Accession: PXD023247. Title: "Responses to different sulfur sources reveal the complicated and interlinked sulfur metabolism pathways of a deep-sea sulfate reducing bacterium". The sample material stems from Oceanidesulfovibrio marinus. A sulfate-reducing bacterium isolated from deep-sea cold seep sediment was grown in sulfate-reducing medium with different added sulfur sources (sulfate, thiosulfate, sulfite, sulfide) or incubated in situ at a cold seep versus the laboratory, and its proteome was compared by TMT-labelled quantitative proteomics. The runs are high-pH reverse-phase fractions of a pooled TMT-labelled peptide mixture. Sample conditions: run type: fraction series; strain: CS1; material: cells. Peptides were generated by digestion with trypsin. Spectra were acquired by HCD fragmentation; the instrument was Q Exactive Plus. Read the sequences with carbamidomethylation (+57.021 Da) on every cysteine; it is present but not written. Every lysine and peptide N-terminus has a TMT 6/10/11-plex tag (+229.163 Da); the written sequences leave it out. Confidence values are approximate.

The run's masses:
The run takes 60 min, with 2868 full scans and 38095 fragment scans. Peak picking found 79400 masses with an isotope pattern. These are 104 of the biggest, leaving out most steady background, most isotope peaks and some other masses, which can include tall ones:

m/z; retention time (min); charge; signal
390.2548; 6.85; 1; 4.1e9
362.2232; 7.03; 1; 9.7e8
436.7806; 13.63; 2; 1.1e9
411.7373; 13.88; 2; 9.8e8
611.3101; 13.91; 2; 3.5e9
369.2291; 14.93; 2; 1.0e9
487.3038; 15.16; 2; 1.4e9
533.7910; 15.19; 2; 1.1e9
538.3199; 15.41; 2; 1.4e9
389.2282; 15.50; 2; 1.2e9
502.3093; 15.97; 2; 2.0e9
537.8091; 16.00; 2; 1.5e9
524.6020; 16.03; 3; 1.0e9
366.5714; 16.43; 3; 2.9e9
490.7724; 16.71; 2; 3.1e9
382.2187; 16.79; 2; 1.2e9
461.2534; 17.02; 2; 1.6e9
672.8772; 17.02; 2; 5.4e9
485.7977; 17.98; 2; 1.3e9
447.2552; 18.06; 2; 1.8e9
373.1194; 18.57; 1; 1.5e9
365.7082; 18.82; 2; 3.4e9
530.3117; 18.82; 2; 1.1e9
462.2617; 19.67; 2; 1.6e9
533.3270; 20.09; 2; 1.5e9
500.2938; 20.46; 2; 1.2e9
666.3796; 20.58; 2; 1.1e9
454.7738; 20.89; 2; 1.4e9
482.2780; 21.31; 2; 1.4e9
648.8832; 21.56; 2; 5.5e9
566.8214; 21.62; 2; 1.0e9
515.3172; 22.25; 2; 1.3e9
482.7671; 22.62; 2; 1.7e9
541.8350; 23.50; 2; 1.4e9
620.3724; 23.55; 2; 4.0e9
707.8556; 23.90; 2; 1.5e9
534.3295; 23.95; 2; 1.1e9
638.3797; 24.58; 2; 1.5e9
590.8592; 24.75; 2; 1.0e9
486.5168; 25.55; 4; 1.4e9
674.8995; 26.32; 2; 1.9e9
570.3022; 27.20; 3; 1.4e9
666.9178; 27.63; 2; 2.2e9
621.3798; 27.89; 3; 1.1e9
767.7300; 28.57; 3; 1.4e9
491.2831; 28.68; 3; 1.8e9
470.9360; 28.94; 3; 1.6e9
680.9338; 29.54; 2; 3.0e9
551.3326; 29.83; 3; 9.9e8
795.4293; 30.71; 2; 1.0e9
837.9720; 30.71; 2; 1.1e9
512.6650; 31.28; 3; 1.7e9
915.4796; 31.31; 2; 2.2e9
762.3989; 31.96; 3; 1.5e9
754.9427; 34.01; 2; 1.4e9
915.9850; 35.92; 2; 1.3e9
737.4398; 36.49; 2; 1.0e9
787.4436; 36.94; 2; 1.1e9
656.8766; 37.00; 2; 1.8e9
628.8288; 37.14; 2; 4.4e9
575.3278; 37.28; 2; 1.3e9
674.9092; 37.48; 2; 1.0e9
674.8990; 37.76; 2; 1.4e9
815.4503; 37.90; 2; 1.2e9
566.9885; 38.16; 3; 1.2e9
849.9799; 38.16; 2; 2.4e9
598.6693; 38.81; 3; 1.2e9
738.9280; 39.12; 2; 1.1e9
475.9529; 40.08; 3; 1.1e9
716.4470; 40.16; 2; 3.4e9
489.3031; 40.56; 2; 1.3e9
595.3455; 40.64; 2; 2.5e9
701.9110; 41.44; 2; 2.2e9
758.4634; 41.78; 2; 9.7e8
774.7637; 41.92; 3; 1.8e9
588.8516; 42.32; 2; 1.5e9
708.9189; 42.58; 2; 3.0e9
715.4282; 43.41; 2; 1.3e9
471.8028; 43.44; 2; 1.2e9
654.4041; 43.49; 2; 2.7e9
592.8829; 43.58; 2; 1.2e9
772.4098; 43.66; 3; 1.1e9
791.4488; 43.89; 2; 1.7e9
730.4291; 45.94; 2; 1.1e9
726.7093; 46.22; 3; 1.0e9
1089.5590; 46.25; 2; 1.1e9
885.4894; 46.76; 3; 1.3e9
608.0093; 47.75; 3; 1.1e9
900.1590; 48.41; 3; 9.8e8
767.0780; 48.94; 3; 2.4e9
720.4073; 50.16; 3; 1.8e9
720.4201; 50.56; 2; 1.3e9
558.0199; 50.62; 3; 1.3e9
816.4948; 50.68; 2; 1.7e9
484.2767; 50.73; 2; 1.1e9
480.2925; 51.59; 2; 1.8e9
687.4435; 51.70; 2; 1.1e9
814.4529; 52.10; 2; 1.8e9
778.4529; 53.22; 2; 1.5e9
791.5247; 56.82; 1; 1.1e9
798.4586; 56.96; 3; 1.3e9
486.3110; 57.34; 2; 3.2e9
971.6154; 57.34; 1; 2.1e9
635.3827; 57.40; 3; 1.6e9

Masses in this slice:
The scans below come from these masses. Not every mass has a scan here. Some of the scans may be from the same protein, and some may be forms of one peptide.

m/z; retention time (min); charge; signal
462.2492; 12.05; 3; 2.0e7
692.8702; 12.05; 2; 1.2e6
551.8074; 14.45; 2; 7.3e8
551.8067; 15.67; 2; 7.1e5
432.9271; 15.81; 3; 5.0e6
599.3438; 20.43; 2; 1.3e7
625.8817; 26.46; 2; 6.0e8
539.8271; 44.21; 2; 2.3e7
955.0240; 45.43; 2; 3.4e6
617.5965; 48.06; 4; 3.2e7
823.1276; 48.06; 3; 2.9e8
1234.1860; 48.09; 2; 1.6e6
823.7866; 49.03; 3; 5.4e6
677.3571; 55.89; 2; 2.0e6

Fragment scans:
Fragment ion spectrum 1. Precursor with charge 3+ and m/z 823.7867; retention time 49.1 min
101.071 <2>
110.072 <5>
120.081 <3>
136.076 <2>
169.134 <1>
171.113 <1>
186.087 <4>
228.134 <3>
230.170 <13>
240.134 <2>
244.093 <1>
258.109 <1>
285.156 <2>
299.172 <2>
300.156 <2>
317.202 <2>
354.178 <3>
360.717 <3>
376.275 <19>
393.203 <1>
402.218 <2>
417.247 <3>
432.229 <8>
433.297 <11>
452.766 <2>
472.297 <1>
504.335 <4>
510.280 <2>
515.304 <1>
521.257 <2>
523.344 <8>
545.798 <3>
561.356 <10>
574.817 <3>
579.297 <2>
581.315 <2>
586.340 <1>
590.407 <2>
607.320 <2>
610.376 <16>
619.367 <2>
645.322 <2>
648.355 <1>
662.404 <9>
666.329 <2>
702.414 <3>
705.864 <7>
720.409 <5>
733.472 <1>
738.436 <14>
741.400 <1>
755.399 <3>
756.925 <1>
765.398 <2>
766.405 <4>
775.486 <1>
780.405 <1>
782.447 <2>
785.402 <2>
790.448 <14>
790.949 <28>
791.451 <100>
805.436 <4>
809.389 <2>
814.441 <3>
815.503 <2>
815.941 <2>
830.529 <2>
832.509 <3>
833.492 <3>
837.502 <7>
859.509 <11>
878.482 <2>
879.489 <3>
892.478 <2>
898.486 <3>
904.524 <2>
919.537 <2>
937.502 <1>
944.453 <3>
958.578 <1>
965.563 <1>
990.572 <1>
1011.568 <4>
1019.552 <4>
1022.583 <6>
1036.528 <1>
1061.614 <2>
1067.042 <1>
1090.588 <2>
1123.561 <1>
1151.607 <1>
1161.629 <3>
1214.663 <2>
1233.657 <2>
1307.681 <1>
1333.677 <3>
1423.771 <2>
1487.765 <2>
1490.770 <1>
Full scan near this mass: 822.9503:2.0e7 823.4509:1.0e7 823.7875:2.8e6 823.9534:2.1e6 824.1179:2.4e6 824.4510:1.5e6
Possible identities:
- GDNTPAIIHFDVVPGDTLK with an M+2 precursor (85%)
Explained peaks: 376.275 y1 | 590.407 y3 | 859.509 y6 | 958.578 y7 | 402.218 b2 | 785.402 b6 | 898.486 b7 | 1011.568 b8 | 574.817 b9++ | 648.355 b10++ | 705.864 b11++ | 755.399 b12++ | 110.072 H immonium | 120.081 F immonium | 230.170 intact tag

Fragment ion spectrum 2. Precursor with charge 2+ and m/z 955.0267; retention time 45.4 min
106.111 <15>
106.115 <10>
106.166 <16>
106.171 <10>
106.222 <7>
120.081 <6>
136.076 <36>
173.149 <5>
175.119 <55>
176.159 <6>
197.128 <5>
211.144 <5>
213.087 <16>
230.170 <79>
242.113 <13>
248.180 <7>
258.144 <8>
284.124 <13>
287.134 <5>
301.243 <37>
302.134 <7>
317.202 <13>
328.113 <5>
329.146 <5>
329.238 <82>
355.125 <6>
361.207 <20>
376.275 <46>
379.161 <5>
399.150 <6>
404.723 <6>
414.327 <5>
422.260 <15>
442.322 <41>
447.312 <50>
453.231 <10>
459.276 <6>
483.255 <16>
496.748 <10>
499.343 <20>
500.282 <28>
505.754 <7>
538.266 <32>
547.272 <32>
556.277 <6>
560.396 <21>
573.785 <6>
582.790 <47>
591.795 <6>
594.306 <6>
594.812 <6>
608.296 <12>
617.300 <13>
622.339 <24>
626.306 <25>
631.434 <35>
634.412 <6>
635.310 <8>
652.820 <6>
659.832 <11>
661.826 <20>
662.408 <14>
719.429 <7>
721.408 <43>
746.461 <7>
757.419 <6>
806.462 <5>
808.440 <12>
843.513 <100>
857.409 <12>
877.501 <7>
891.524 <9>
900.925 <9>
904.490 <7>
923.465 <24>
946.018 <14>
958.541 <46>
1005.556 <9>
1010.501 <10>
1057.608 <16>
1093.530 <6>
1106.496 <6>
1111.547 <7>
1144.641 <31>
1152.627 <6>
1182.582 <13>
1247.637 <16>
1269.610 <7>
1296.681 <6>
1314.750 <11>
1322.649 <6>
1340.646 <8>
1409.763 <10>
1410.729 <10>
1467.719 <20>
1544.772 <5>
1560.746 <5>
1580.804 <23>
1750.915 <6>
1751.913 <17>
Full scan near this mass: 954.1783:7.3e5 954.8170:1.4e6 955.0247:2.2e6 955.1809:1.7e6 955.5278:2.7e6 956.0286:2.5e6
Possible identities:
- VLGYGSAQFGSLPVER (99%)
Explained peaks: 175.119 y1 | 500.282 y4 | 757.419 y7 | 904.490 y8 | 1247.637 y12 | 1467.719 y14 | 1580.804 y15 | 329.238 b1 | 442.322 b2 | 499.343 b3 | 662.408 b4 | 719.429 b5 | 806.462 b6 | 877.501 b7 | 1005.556 b8 | 1152.627 b9 | 1296.681 b11 | 1409.763 b12 | 287.134 y2-NH3 | 483.255 y4-NH3 | 301.243 a1 | 414.327 a2 | 634.412 a4 | 946.018 p-H2O++ | 258.144 internal GSL | 379.161 internal YGSA | 120.081 F immonium | 136.076 Y immonium | 230.170 intact tag

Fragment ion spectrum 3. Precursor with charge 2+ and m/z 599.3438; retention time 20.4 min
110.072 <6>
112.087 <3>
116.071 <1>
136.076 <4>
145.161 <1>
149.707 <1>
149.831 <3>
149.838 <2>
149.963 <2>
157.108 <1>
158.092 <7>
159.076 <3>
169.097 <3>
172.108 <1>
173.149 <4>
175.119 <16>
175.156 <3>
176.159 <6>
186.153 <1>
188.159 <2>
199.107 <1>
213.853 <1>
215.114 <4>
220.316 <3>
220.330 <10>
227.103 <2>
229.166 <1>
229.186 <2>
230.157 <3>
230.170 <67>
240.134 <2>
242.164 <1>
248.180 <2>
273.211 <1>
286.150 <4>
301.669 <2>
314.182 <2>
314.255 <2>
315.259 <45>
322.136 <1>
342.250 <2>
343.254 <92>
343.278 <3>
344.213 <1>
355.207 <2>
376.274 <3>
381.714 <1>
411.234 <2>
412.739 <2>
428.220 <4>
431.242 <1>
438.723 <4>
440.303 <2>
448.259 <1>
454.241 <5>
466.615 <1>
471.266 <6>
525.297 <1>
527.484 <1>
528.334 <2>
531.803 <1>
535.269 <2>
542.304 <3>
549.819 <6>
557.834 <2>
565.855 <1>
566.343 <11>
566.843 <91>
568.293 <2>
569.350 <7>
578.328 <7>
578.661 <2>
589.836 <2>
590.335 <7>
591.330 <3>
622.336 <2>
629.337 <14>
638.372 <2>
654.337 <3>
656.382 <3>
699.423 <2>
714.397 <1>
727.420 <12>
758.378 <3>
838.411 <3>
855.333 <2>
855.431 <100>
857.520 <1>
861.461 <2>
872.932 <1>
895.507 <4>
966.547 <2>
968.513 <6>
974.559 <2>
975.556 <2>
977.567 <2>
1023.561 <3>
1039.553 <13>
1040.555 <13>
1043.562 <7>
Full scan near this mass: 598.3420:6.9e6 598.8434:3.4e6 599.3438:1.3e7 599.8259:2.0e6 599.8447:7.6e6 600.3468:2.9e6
Possible identities:
- LPESAPAAGR (99%)
Explained peaks: 175.119 y1 | 471.266 y5 | 542.304 y6 | 629.337 y7 | 758.378 y8 | 855.431 y9 | 428.220 y9++ | 343.254 b1 | 440.303 b2 | 569.350 b3 | 656.382 b4 | 727.420 b5 | 895.507 b7 | 966.547 b8 | 1023.561 b9 | 157.108 y1-H2O | 158.092 y1-NH3 | 215.114 y2-NH3 | 286.150 y3-NH3 | 454.241 y5-NH3 | 838.411 y9-NH3 | 638.372 b4-H2O | 315.259 a1 | 699.423 a5 | 590.335 p-H2O++ | 159.076 internal SA | 169.097 internal AP | 199.107 internal PE-CO | 227.103 internal PE | 240.134 internal APA | 112.087 R-NH3 immonium | 230.170 intact tag

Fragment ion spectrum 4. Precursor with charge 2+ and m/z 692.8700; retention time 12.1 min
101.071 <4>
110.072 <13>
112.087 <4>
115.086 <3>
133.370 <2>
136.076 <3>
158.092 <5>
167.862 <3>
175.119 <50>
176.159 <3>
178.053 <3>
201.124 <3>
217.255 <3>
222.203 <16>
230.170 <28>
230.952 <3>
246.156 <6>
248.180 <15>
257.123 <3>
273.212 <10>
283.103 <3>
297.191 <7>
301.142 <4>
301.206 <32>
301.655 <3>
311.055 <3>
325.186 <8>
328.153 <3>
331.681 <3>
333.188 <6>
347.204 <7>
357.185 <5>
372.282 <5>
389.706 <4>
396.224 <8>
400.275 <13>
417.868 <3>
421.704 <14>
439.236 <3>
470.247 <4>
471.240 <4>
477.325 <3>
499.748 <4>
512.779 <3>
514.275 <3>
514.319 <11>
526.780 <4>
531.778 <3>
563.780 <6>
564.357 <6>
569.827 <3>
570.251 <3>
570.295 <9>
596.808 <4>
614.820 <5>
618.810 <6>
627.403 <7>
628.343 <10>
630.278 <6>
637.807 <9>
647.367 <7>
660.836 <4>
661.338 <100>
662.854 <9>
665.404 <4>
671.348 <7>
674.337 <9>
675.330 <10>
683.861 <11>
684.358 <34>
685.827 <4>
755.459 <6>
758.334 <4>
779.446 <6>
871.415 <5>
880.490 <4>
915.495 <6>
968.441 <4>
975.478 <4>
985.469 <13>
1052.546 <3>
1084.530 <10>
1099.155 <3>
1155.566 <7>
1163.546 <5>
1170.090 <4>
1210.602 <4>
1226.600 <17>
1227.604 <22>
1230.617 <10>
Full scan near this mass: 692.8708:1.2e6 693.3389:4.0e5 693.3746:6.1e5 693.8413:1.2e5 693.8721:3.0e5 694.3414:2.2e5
Possible identities:
- AVNIQCHSAR (99%)
Explained peaks: 175.119 y1 | 246.156 y2 | 333.188 y3 | 470.247 y4 | 630.278 y5 | 758.334 y6 | 871.415 y7 | 985.469 y8 | 1084.530 y9 | 301.206 b1 | 400.275 b2 | 514.319 b3 | 627.403 b4 | 755.459 b5 | 915.495 b6 | 1052.546 b7 | 526.780 b7++ | 570.295 b8++ | 158.092 y1-NH3 | 968.441 y8-NH3 | 596.808 b9-H2O++ | 273.212 a1 | 372.282 a2 | 683.861 p-H2O++ | 684.358 p-NH3++ | 101.071 Q immonium | 110.072 H immonium | 112.087 R-NH3 immonium | 230.170 intact tag

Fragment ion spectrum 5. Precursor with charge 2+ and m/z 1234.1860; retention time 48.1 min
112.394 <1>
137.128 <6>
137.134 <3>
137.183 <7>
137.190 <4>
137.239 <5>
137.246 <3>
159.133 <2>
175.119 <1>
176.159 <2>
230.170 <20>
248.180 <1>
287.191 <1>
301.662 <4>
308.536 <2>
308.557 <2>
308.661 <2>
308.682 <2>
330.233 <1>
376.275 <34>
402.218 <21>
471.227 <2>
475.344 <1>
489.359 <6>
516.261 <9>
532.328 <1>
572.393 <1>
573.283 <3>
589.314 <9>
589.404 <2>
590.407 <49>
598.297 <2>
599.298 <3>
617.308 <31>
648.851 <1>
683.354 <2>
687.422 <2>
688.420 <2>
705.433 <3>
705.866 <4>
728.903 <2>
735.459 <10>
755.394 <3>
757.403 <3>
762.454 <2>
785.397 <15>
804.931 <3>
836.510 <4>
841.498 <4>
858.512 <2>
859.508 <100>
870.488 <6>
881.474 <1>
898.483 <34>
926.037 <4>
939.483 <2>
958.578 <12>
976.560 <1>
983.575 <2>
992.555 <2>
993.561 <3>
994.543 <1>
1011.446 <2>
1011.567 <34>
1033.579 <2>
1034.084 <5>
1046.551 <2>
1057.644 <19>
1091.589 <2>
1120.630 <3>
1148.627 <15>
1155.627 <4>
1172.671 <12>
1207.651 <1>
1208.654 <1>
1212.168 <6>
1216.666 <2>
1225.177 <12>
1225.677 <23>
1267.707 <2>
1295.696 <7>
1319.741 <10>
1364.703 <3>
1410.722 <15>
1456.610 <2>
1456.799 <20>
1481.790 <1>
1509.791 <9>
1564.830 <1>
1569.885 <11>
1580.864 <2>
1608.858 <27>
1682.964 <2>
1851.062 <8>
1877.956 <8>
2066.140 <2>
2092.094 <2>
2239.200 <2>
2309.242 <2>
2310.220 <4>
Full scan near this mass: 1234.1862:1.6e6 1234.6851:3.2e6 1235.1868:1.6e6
Possible identities:
- GDNTPAIIHFDVVPGDTLK (99%)
Explained peaks: 376.275 y1 | 489.359 y2 | 590.407 y3 | 705.433 y4 | 762.454 y5 | 859.508 y6 | 958.578 y7 | 1057.644 y8 | 1172.671 y9 | 1319.741 y10 | 1456.799 y11 | 728.903 y11++ | 1569.885 y12 | 1682.964 y13 | 1851.062 y15 | 926.037 y15++ | 976.560 y16++ | 2066.140 y17 | 1033.579 y17++ | 287.191 b1 | 402.218 b2 | 516.261 b3 | 617.308 b4 | 785.397 b6 | 898.483 b7 | 1011.567 b8 | 1148.627 b9 | 1295.696 b10 | 1410.722 b11 | 705.866 b11++ | 1509.791 b12 | 755.394 b12++ | 1608.858 b13 | 804.931 b13++ | 1877.956 b16 | 939.483 b16++ | 2092.094 b18 | 1046.551 b18++ | 572.393 y3-H2O | 687.422 y4-H2O | 841.498 y6-H2O | 599.298 b4-H2O | 993.561 b8-H2O | 994.543 b8-NH3 | 589.314 a4 | 757.403 a6 | 870.488 a7 | 983.575 a8 | 1120.630 a9 | 1267.707 a10 | 1481.790 a12 | 1580.864 a13 | 1225.177 p-H2O++ | 1225.677 p-NH3++ | 230.170 intact tag | 1034.084 y17++ isotope

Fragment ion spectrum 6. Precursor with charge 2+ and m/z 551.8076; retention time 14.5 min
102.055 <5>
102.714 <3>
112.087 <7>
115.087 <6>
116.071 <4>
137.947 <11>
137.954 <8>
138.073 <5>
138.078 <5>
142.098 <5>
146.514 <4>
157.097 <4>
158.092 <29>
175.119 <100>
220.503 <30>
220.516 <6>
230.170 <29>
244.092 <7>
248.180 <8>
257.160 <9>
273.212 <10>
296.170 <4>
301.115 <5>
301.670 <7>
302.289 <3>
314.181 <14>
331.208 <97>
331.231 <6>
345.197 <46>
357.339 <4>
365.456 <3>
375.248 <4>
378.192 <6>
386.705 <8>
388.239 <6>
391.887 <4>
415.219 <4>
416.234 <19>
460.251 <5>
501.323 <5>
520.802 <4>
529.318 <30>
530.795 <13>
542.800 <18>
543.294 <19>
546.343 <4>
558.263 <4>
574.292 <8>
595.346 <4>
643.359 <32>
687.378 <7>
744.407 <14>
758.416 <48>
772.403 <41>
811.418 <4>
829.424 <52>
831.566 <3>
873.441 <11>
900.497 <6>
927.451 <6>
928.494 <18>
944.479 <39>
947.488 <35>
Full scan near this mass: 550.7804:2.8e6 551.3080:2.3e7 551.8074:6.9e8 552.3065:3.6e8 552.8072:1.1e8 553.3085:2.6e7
Possible identities:
- DAINEGVR (99%)
Explained peaks: 175.119 y1 | 331.208 y3 | 460.251 y4 | 574.292 y5 | 687.378 y6 | 758.416 y7 | 345.197 b1 | 416.234 b2 | 529.318 b3 | 643.359 b4 | 772.403 b5 | 829.424 b6 | 928.494 b7 | 158.092 y1-NH3 | 257.160 y2-NH3 | 314.181 y3-NH3 | 811.418 b6-H2O | 388.239 a2 | 501.323 a3 | 744.407 a5 | 900.497 a7 | 542.800 p-H2O++ | 543.294 p-NH3++ | 157.097 internal GV | 244.092 internal NE | 301.115 internal NEG | 102.055 E immonium | 112.087 R-NH3 immonium | 230.170 intact tag

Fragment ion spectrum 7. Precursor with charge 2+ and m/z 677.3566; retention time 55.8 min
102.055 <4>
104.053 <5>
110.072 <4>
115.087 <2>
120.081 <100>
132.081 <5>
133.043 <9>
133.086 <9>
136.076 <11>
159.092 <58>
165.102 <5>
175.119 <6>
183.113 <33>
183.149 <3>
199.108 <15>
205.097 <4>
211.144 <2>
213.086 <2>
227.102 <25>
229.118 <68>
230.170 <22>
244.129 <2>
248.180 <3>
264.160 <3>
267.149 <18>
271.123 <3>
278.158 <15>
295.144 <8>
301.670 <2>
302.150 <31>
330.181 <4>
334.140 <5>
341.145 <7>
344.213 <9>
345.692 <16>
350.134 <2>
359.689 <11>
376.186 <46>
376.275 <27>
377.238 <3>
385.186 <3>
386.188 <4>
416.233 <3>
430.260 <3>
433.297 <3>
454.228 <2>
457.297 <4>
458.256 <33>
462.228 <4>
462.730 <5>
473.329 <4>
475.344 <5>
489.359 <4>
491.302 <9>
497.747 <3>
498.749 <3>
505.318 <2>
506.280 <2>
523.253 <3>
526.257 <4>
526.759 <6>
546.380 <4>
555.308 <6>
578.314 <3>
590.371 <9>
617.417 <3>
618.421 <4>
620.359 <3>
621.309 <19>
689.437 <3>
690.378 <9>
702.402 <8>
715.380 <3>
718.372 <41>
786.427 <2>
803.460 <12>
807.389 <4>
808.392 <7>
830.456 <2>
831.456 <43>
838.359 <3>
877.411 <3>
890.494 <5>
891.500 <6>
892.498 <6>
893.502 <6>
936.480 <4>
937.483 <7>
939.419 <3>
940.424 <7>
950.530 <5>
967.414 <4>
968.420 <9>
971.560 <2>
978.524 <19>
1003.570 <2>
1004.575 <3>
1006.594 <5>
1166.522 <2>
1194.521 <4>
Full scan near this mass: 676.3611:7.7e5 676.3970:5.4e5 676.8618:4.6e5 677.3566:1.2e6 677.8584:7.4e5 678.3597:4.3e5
Possible identities: none found

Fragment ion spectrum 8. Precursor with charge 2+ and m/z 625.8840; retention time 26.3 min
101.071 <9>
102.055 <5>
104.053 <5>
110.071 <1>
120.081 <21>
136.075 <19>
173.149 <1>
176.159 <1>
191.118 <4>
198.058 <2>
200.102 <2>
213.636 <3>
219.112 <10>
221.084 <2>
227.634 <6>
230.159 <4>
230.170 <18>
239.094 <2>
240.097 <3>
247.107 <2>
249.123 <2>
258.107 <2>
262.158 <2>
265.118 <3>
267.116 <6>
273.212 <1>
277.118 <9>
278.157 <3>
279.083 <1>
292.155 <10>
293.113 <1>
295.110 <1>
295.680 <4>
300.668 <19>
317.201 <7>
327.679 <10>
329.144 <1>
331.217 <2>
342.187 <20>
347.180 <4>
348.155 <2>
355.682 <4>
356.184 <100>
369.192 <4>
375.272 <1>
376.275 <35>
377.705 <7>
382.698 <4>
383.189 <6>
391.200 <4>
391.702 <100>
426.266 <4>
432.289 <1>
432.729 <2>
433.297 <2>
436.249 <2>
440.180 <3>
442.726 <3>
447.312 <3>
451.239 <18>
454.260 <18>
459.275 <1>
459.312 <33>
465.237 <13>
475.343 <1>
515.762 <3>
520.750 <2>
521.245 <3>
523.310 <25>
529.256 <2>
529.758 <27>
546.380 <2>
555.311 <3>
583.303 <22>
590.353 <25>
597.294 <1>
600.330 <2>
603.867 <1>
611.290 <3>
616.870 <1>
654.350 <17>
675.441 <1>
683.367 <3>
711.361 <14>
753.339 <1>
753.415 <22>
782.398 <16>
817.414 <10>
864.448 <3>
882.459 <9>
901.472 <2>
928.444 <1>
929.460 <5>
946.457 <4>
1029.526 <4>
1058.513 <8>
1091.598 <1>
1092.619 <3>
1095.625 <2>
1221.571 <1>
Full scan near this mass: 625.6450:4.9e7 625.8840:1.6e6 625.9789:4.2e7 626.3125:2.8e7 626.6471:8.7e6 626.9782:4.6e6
Possible identities:
- TTCLAVK (90%)
Explained peaks: 376.275 y1 | 475.343 y2 | 546.380 y3 | 331.217 b1 | 616.870 p-H2O++ | 230.170 intact tag
Another precursor seems to contribute: SHEQAFEYMM(ox)K/3 at m/z 625.64, with 454.260 b2 | 523.310 y2 | 583.303 b3 | 654.350 y3 | 711.361 b4 | 782.398 b5 | 817.414 y4 | 946.457 y5 | 1058.513 b7 | 1221.571 b8

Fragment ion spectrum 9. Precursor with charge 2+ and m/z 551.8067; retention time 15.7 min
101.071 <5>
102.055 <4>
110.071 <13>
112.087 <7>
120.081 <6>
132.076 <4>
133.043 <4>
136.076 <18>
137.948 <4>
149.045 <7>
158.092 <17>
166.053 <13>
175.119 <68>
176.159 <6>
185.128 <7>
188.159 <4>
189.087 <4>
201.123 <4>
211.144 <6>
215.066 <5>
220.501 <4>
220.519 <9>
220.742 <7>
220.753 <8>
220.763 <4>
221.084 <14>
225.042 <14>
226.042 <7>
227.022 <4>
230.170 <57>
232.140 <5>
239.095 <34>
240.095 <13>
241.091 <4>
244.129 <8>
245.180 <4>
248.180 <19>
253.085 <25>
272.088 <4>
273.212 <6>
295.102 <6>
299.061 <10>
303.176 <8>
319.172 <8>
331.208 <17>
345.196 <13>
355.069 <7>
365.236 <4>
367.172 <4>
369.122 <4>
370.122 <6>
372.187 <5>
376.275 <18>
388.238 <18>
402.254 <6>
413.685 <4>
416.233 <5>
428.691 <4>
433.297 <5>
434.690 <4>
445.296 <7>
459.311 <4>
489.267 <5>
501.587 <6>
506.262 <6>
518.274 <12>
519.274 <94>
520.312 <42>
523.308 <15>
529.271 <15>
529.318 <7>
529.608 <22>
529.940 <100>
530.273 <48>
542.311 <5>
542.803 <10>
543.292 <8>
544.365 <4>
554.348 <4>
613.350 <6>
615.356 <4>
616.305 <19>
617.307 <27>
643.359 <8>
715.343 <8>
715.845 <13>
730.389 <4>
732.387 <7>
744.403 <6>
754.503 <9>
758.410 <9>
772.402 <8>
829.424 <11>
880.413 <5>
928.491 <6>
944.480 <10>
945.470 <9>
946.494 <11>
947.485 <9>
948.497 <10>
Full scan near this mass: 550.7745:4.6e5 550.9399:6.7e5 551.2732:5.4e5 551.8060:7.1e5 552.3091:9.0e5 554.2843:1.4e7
The same precursor as scan 6. Recurring here: that scan's b3, b4, b5, b6, b7, y1, y3 and y7.
Possible identities:
- DAINEGVR (99%)
Explained peaks: 175.119 y1 | 331.208 y3 | 758.410 y7 | 345.196 b1 | 416.233 b2 | 529.318 b3 | 643.359 b4 | 772.402 b5 | 829.424 b6 | 928.491 b7 | 158.092 y1-NH3 | 388.238 a2 | 744.403 a5 | 542.803 p-H2O++ | 543.292 p-NH3++ | 102.055 E immonium | 112.087 R-NH3 immonium | 230.170 intact tag

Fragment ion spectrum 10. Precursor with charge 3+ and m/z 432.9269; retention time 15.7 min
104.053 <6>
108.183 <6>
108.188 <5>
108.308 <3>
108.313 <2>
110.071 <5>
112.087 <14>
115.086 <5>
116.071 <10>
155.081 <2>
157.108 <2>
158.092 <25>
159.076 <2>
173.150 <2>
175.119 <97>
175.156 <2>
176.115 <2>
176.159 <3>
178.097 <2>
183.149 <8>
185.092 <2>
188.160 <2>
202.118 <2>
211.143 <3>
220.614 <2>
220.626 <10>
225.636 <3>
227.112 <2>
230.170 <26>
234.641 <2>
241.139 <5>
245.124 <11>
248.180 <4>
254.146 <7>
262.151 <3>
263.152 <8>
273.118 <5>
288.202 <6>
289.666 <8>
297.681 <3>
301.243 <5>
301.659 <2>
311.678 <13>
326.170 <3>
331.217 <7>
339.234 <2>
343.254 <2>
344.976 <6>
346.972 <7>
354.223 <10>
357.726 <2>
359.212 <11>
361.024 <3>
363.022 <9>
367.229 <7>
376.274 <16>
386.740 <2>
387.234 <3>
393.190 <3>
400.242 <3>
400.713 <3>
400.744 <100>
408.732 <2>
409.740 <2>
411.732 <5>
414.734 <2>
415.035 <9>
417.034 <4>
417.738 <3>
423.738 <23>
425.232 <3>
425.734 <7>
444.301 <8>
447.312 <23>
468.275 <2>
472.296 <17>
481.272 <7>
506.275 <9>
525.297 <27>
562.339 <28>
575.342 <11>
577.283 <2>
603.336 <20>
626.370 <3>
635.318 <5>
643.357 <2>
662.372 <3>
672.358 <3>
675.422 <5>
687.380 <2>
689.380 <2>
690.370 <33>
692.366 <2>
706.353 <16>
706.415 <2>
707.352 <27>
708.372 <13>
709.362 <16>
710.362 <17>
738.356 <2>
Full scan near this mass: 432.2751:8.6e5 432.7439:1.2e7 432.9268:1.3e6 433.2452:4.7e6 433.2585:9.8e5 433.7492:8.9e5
Possible identities:
- HTGPLDAK (99%)
Explained peaks: 376.274 y1 | 447.312 y2 | 562.339 y3 | 675.422 y4 | 386.740 y5++ | 367.229 b1 | 468.275 b2 | 234.641 b2++ | 525.297 b3 | 263.152 b3++ | 311.678 b4++ | 425.734 b6++ | 225.636 b2-H2O++ | 254.146 b3-H2O++ | 359.212 b5-H2O++ | 339.234 a1 | 110.071 H immonium | 230.170 intact tag

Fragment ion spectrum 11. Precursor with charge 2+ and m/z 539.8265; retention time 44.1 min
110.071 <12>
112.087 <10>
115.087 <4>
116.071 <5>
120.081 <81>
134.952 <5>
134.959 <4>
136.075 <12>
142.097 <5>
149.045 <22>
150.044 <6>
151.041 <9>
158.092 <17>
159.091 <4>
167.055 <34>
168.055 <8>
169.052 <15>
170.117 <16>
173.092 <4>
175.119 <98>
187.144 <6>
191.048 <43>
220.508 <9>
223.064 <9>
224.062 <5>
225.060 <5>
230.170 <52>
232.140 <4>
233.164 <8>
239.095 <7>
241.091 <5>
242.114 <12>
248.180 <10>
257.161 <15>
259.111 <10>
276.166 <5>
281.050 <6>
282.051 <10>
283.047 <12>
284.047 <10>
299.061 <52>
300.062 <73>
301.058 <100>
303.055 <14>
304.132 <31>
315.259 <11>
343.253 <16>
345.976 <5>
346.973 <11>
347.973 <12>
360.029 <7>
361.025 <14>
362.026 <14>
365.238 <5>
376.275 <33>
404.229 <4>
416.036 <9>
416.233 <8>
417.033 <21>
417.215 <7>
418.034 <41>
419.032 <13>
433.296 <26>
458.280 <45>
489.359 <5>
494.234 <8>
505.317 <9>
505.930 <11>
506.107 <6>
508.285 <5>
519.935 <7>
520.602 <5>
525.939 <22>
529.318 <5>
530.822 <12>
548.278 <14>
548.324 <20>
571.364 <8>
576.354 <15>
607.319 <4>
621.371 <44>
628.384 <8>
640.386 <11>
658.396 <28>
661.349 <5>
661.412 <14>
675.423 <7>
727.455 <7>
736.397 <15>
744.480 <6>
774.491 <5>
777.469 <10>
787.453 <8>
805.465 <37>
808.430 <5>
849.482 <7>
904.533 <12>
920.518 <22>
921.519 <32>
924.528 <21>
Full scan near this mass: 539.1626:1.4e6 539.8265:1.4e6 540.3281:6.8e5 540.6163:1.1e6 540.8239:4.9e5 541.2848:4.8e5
Possible identities:
- IDLSFVR (99%)
Explained peaks: 175.119 y1 | 508.285 y4 | 621.371 y5 | 736.397 y6 | 343.253 b1 | 458.280 b2 | 571.364 b3 | 658.396 b4 | 805.465 b5 | 904.533 b6 | 158.092 y1-NH3 | 257.161 y2-NH3 | 404.229 y3-NH3 | 640.386 b4-H2O | 787.453 b5-H2O | 315.259 a1 | 777.469 a5 | 530.822 p-H2O++ | 112.087 R-NH3 immonium | 120.081 F immonium | 230.170 intact tag

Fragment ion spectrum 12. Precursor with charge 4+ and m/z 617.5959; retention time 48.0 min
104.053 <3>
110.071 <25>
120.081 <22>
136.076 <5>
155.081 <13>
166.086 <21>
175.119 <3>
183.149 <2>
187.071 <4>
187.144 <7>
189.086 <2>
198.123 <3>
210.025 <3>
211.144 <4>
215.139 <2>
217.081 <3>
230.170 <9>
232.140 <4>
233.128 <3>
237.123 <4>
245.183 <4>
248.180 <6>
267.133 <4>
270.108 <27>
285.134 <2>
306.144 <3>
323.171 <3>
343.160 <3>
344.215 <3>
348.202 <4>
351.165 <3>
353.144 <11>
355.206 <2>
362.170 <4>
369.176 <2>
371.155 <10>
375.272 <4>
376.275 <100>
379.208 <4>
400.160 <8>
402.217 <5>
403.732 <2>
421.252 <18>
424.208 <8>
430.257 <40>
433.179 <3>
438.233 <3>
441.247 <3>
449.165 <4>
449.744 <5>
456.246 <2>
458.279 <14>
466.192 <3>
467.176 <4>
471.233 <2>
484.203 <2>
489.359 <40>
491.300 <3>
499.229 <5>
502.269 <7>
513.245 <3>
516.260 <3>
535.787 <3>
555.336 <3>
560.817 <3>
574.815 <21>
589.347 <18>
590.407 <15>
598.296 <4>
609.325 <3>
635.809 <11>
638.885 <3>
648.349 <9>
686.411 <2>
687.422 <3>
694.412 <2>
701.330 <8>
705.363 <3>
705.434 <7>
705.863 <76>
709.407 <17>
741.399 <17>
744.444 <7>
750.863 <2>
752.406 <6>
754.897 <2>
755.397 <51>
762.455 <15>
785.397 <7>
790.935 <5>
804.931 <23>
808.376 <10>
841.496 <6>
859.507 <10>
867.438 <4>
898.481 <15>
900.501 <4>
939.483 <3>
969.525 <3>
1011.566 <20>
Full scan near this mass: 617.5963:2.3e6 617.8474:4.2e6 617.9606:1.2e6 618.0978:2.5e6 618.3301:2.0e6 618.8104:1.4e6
The same neutral mass as scan 5, in a different charge state and at about the same time. Recurring here: scan 5's b13++, b16++, y1, y2, y3, y4, y5 and y6.
Possible identities:
- GDNTPAIIHFDVVPGDTLK (99%)
Explained peaks: 376.275 y1 | 489.359 y2 | 245.183 y2++ | 590.407 y3 | 705.434 y4 | 762.455 y5 | 859.507 y6 | 430.257 y6++ | 402.217 b2 | 516.260 b3 | 785.397 b6 | 898.481 b7 | 1011.566 b8 | 574.815 b9++ | 648.349 b10++ | 705.863 b11++ | 755.397 b12++ | 804.931 b13++ | 939.483 b16++ | 687.422 y4-H2O | 344.215 y4-H2O++ | 744.444 y5-H2O | 841.496 y6-H2O | 421.252 y6-H2O++ | 499.229 b3-NH3 | 155.081 internal PG | 187.144 internal TL-CO | 189.086 internal DT-CO | 215.139 internal TL | 217.081 internal DT | 270.108 internal PGD | 285.134 internal HF | 362.170 internal FDV | 369.176 internal VPGD | 371.155 internal PGDT | 400.160 internal HFD | 513.245 internal IHFD | 110.071 H immonium | 120.081 F immonium | 230.170 intact tag

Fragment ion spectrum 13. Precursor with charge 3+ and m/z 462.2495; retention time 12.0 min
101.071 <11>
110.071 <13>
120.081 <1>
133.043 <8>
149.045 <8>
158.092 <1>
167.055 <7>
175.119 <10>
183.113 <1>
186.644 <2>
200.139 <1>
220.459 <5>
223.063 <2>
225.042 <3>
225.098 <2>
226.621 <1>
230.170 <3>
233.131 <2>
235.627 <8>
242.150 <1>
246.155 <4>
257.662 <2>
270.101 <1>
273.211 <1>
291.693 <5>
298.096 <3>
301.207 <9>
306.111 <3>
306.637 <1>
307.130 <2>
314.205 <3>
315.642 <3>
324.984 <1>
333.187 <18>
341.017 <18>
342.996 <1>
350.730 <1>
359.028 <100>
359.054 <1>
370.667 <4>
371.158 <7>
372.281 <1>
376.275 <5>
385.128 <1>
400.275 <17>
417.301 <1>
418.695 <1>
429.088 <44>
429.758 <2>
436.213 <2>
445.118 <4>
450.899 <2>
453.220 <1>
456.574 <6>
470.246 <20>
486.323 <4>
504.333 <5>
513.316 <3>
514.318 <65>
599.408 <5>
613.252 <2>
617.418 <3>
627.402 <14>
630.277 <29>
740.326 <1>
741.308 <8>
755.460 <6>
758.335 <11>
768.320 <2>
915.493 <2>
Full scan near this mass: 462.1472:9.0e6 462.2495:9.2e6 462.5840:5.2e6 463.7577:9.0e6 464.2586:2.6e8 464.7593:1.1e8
Same neutral mass as scan 4, in a different charge state and at about the same time. Shared peaks include that scan's b5, b6, y1, y2, y3, y4, y5 and y6.
Possible identities:
- AVNIQCHSAR (99%)
Explained peaks: 175.119 y1 | 246.155 y2 | 333.187 y3 | 470.246 y4 | 235.627 y4++ | 630.277 y5 | 315.642 y5++ | 758.335 y6 | 436.213 y7++ | 301.207 b1 | 400.275 b2 | 514.318 b3 | 627.402 b4 | 755.460 b5 | 915.493 b6 | 158.092 y1-NH3 | 453.220 y4-NH3 | 226.621 y4-H2O++ | 613.252 y5-NH3 | 306.637 y5-H2O++ | 307.130 y5-NH3++ | 740.326 y6-H2O | 741.308 y6-NH3 | 370.667 y6-H2O++ | 371.158 y6-NH3++ | 273.211 a1 | 372.281 a2 | 486.323 a3 | 599.408 a4 | 456.574 p-NH3+++ | 225.098 internal HS | 242.150 internal IQ | 270.101 internal CH-CO | 298.096 internal CH | 385.128 internal CHS | 101.071 Q immonium | 110.071 H immonium | 133.043 C(cam) immonium | 230.170 intact tag

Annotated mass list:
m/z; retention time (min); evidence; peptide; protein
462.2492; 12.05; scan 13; AVNIQCHSAR; Fumarate hydratase (A0A6M4XCU9)
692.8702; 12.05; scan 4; AVNIQCHSAR; Fumarate hydratase (A0A6M4XCU9)
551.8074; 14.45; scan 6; DAINEGVR; Fumarate hydratase (A0A6M4XCU9)
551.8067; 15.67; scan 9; DAINEGVR; Fumarate hydratase (A0A6M4XCU9)
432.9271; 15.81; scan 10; HTGPLDAK; EAL domain-containing protein (A0A6P1ZLF3)
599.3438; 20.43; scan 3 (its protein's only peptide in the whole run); LPESAPAAGR; EAL domain-containing protein (A0ABX6NII4) (rests on one peptide)
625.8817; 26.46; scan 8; TTCLAVK; Fumarate hydratase (A0A6M4XCU9)
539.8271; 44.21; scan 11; IDLSFVR; EAL domain-containing protein (A0A6P1ZLF3)
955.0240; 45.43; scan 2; VLGYGSAQFGSLPVER; EAL domain-containing protein (A0A6P1ZLF3)
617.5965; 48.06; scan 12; GDNTPAIIHFDVVPGDTLK; Fumarate hydratase (A0A6M4XCU9)
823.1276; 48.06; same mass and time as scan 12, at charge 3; GDNTPAIIHFDVVPGDTLK; Fumarate hydratase (A0A6M4XCU9)
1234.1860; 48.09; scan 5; GDNTPAIIHFDVVPGDTLK; Fumarate hydratase (A0A6M4XCU9)
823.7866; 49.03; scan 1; GDNTPAIIHFDVVPGDTLK with an M+2 precursor; Fumarate hydratase (A0A6M4XCU9)
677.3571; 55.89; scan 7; unlabelled; -

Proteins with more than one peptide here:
- Scans 1, 4, 5, 6, 8, 9, 12 and 13: 4 peptides of Fumarate hydratase (DQK91_19500, A0A6M4XCU9). These scans cover residues 90-97, 119-137, 243-249 and 263-272 of its 278 residues.
- Scans 2, 10 and 11: 3 peptides of EAL domain-containing protein (DQK91_01495, A0A6P1ZLF3). These scans cover residues 121-136, 158-165 and 795-801 of its 871 residues.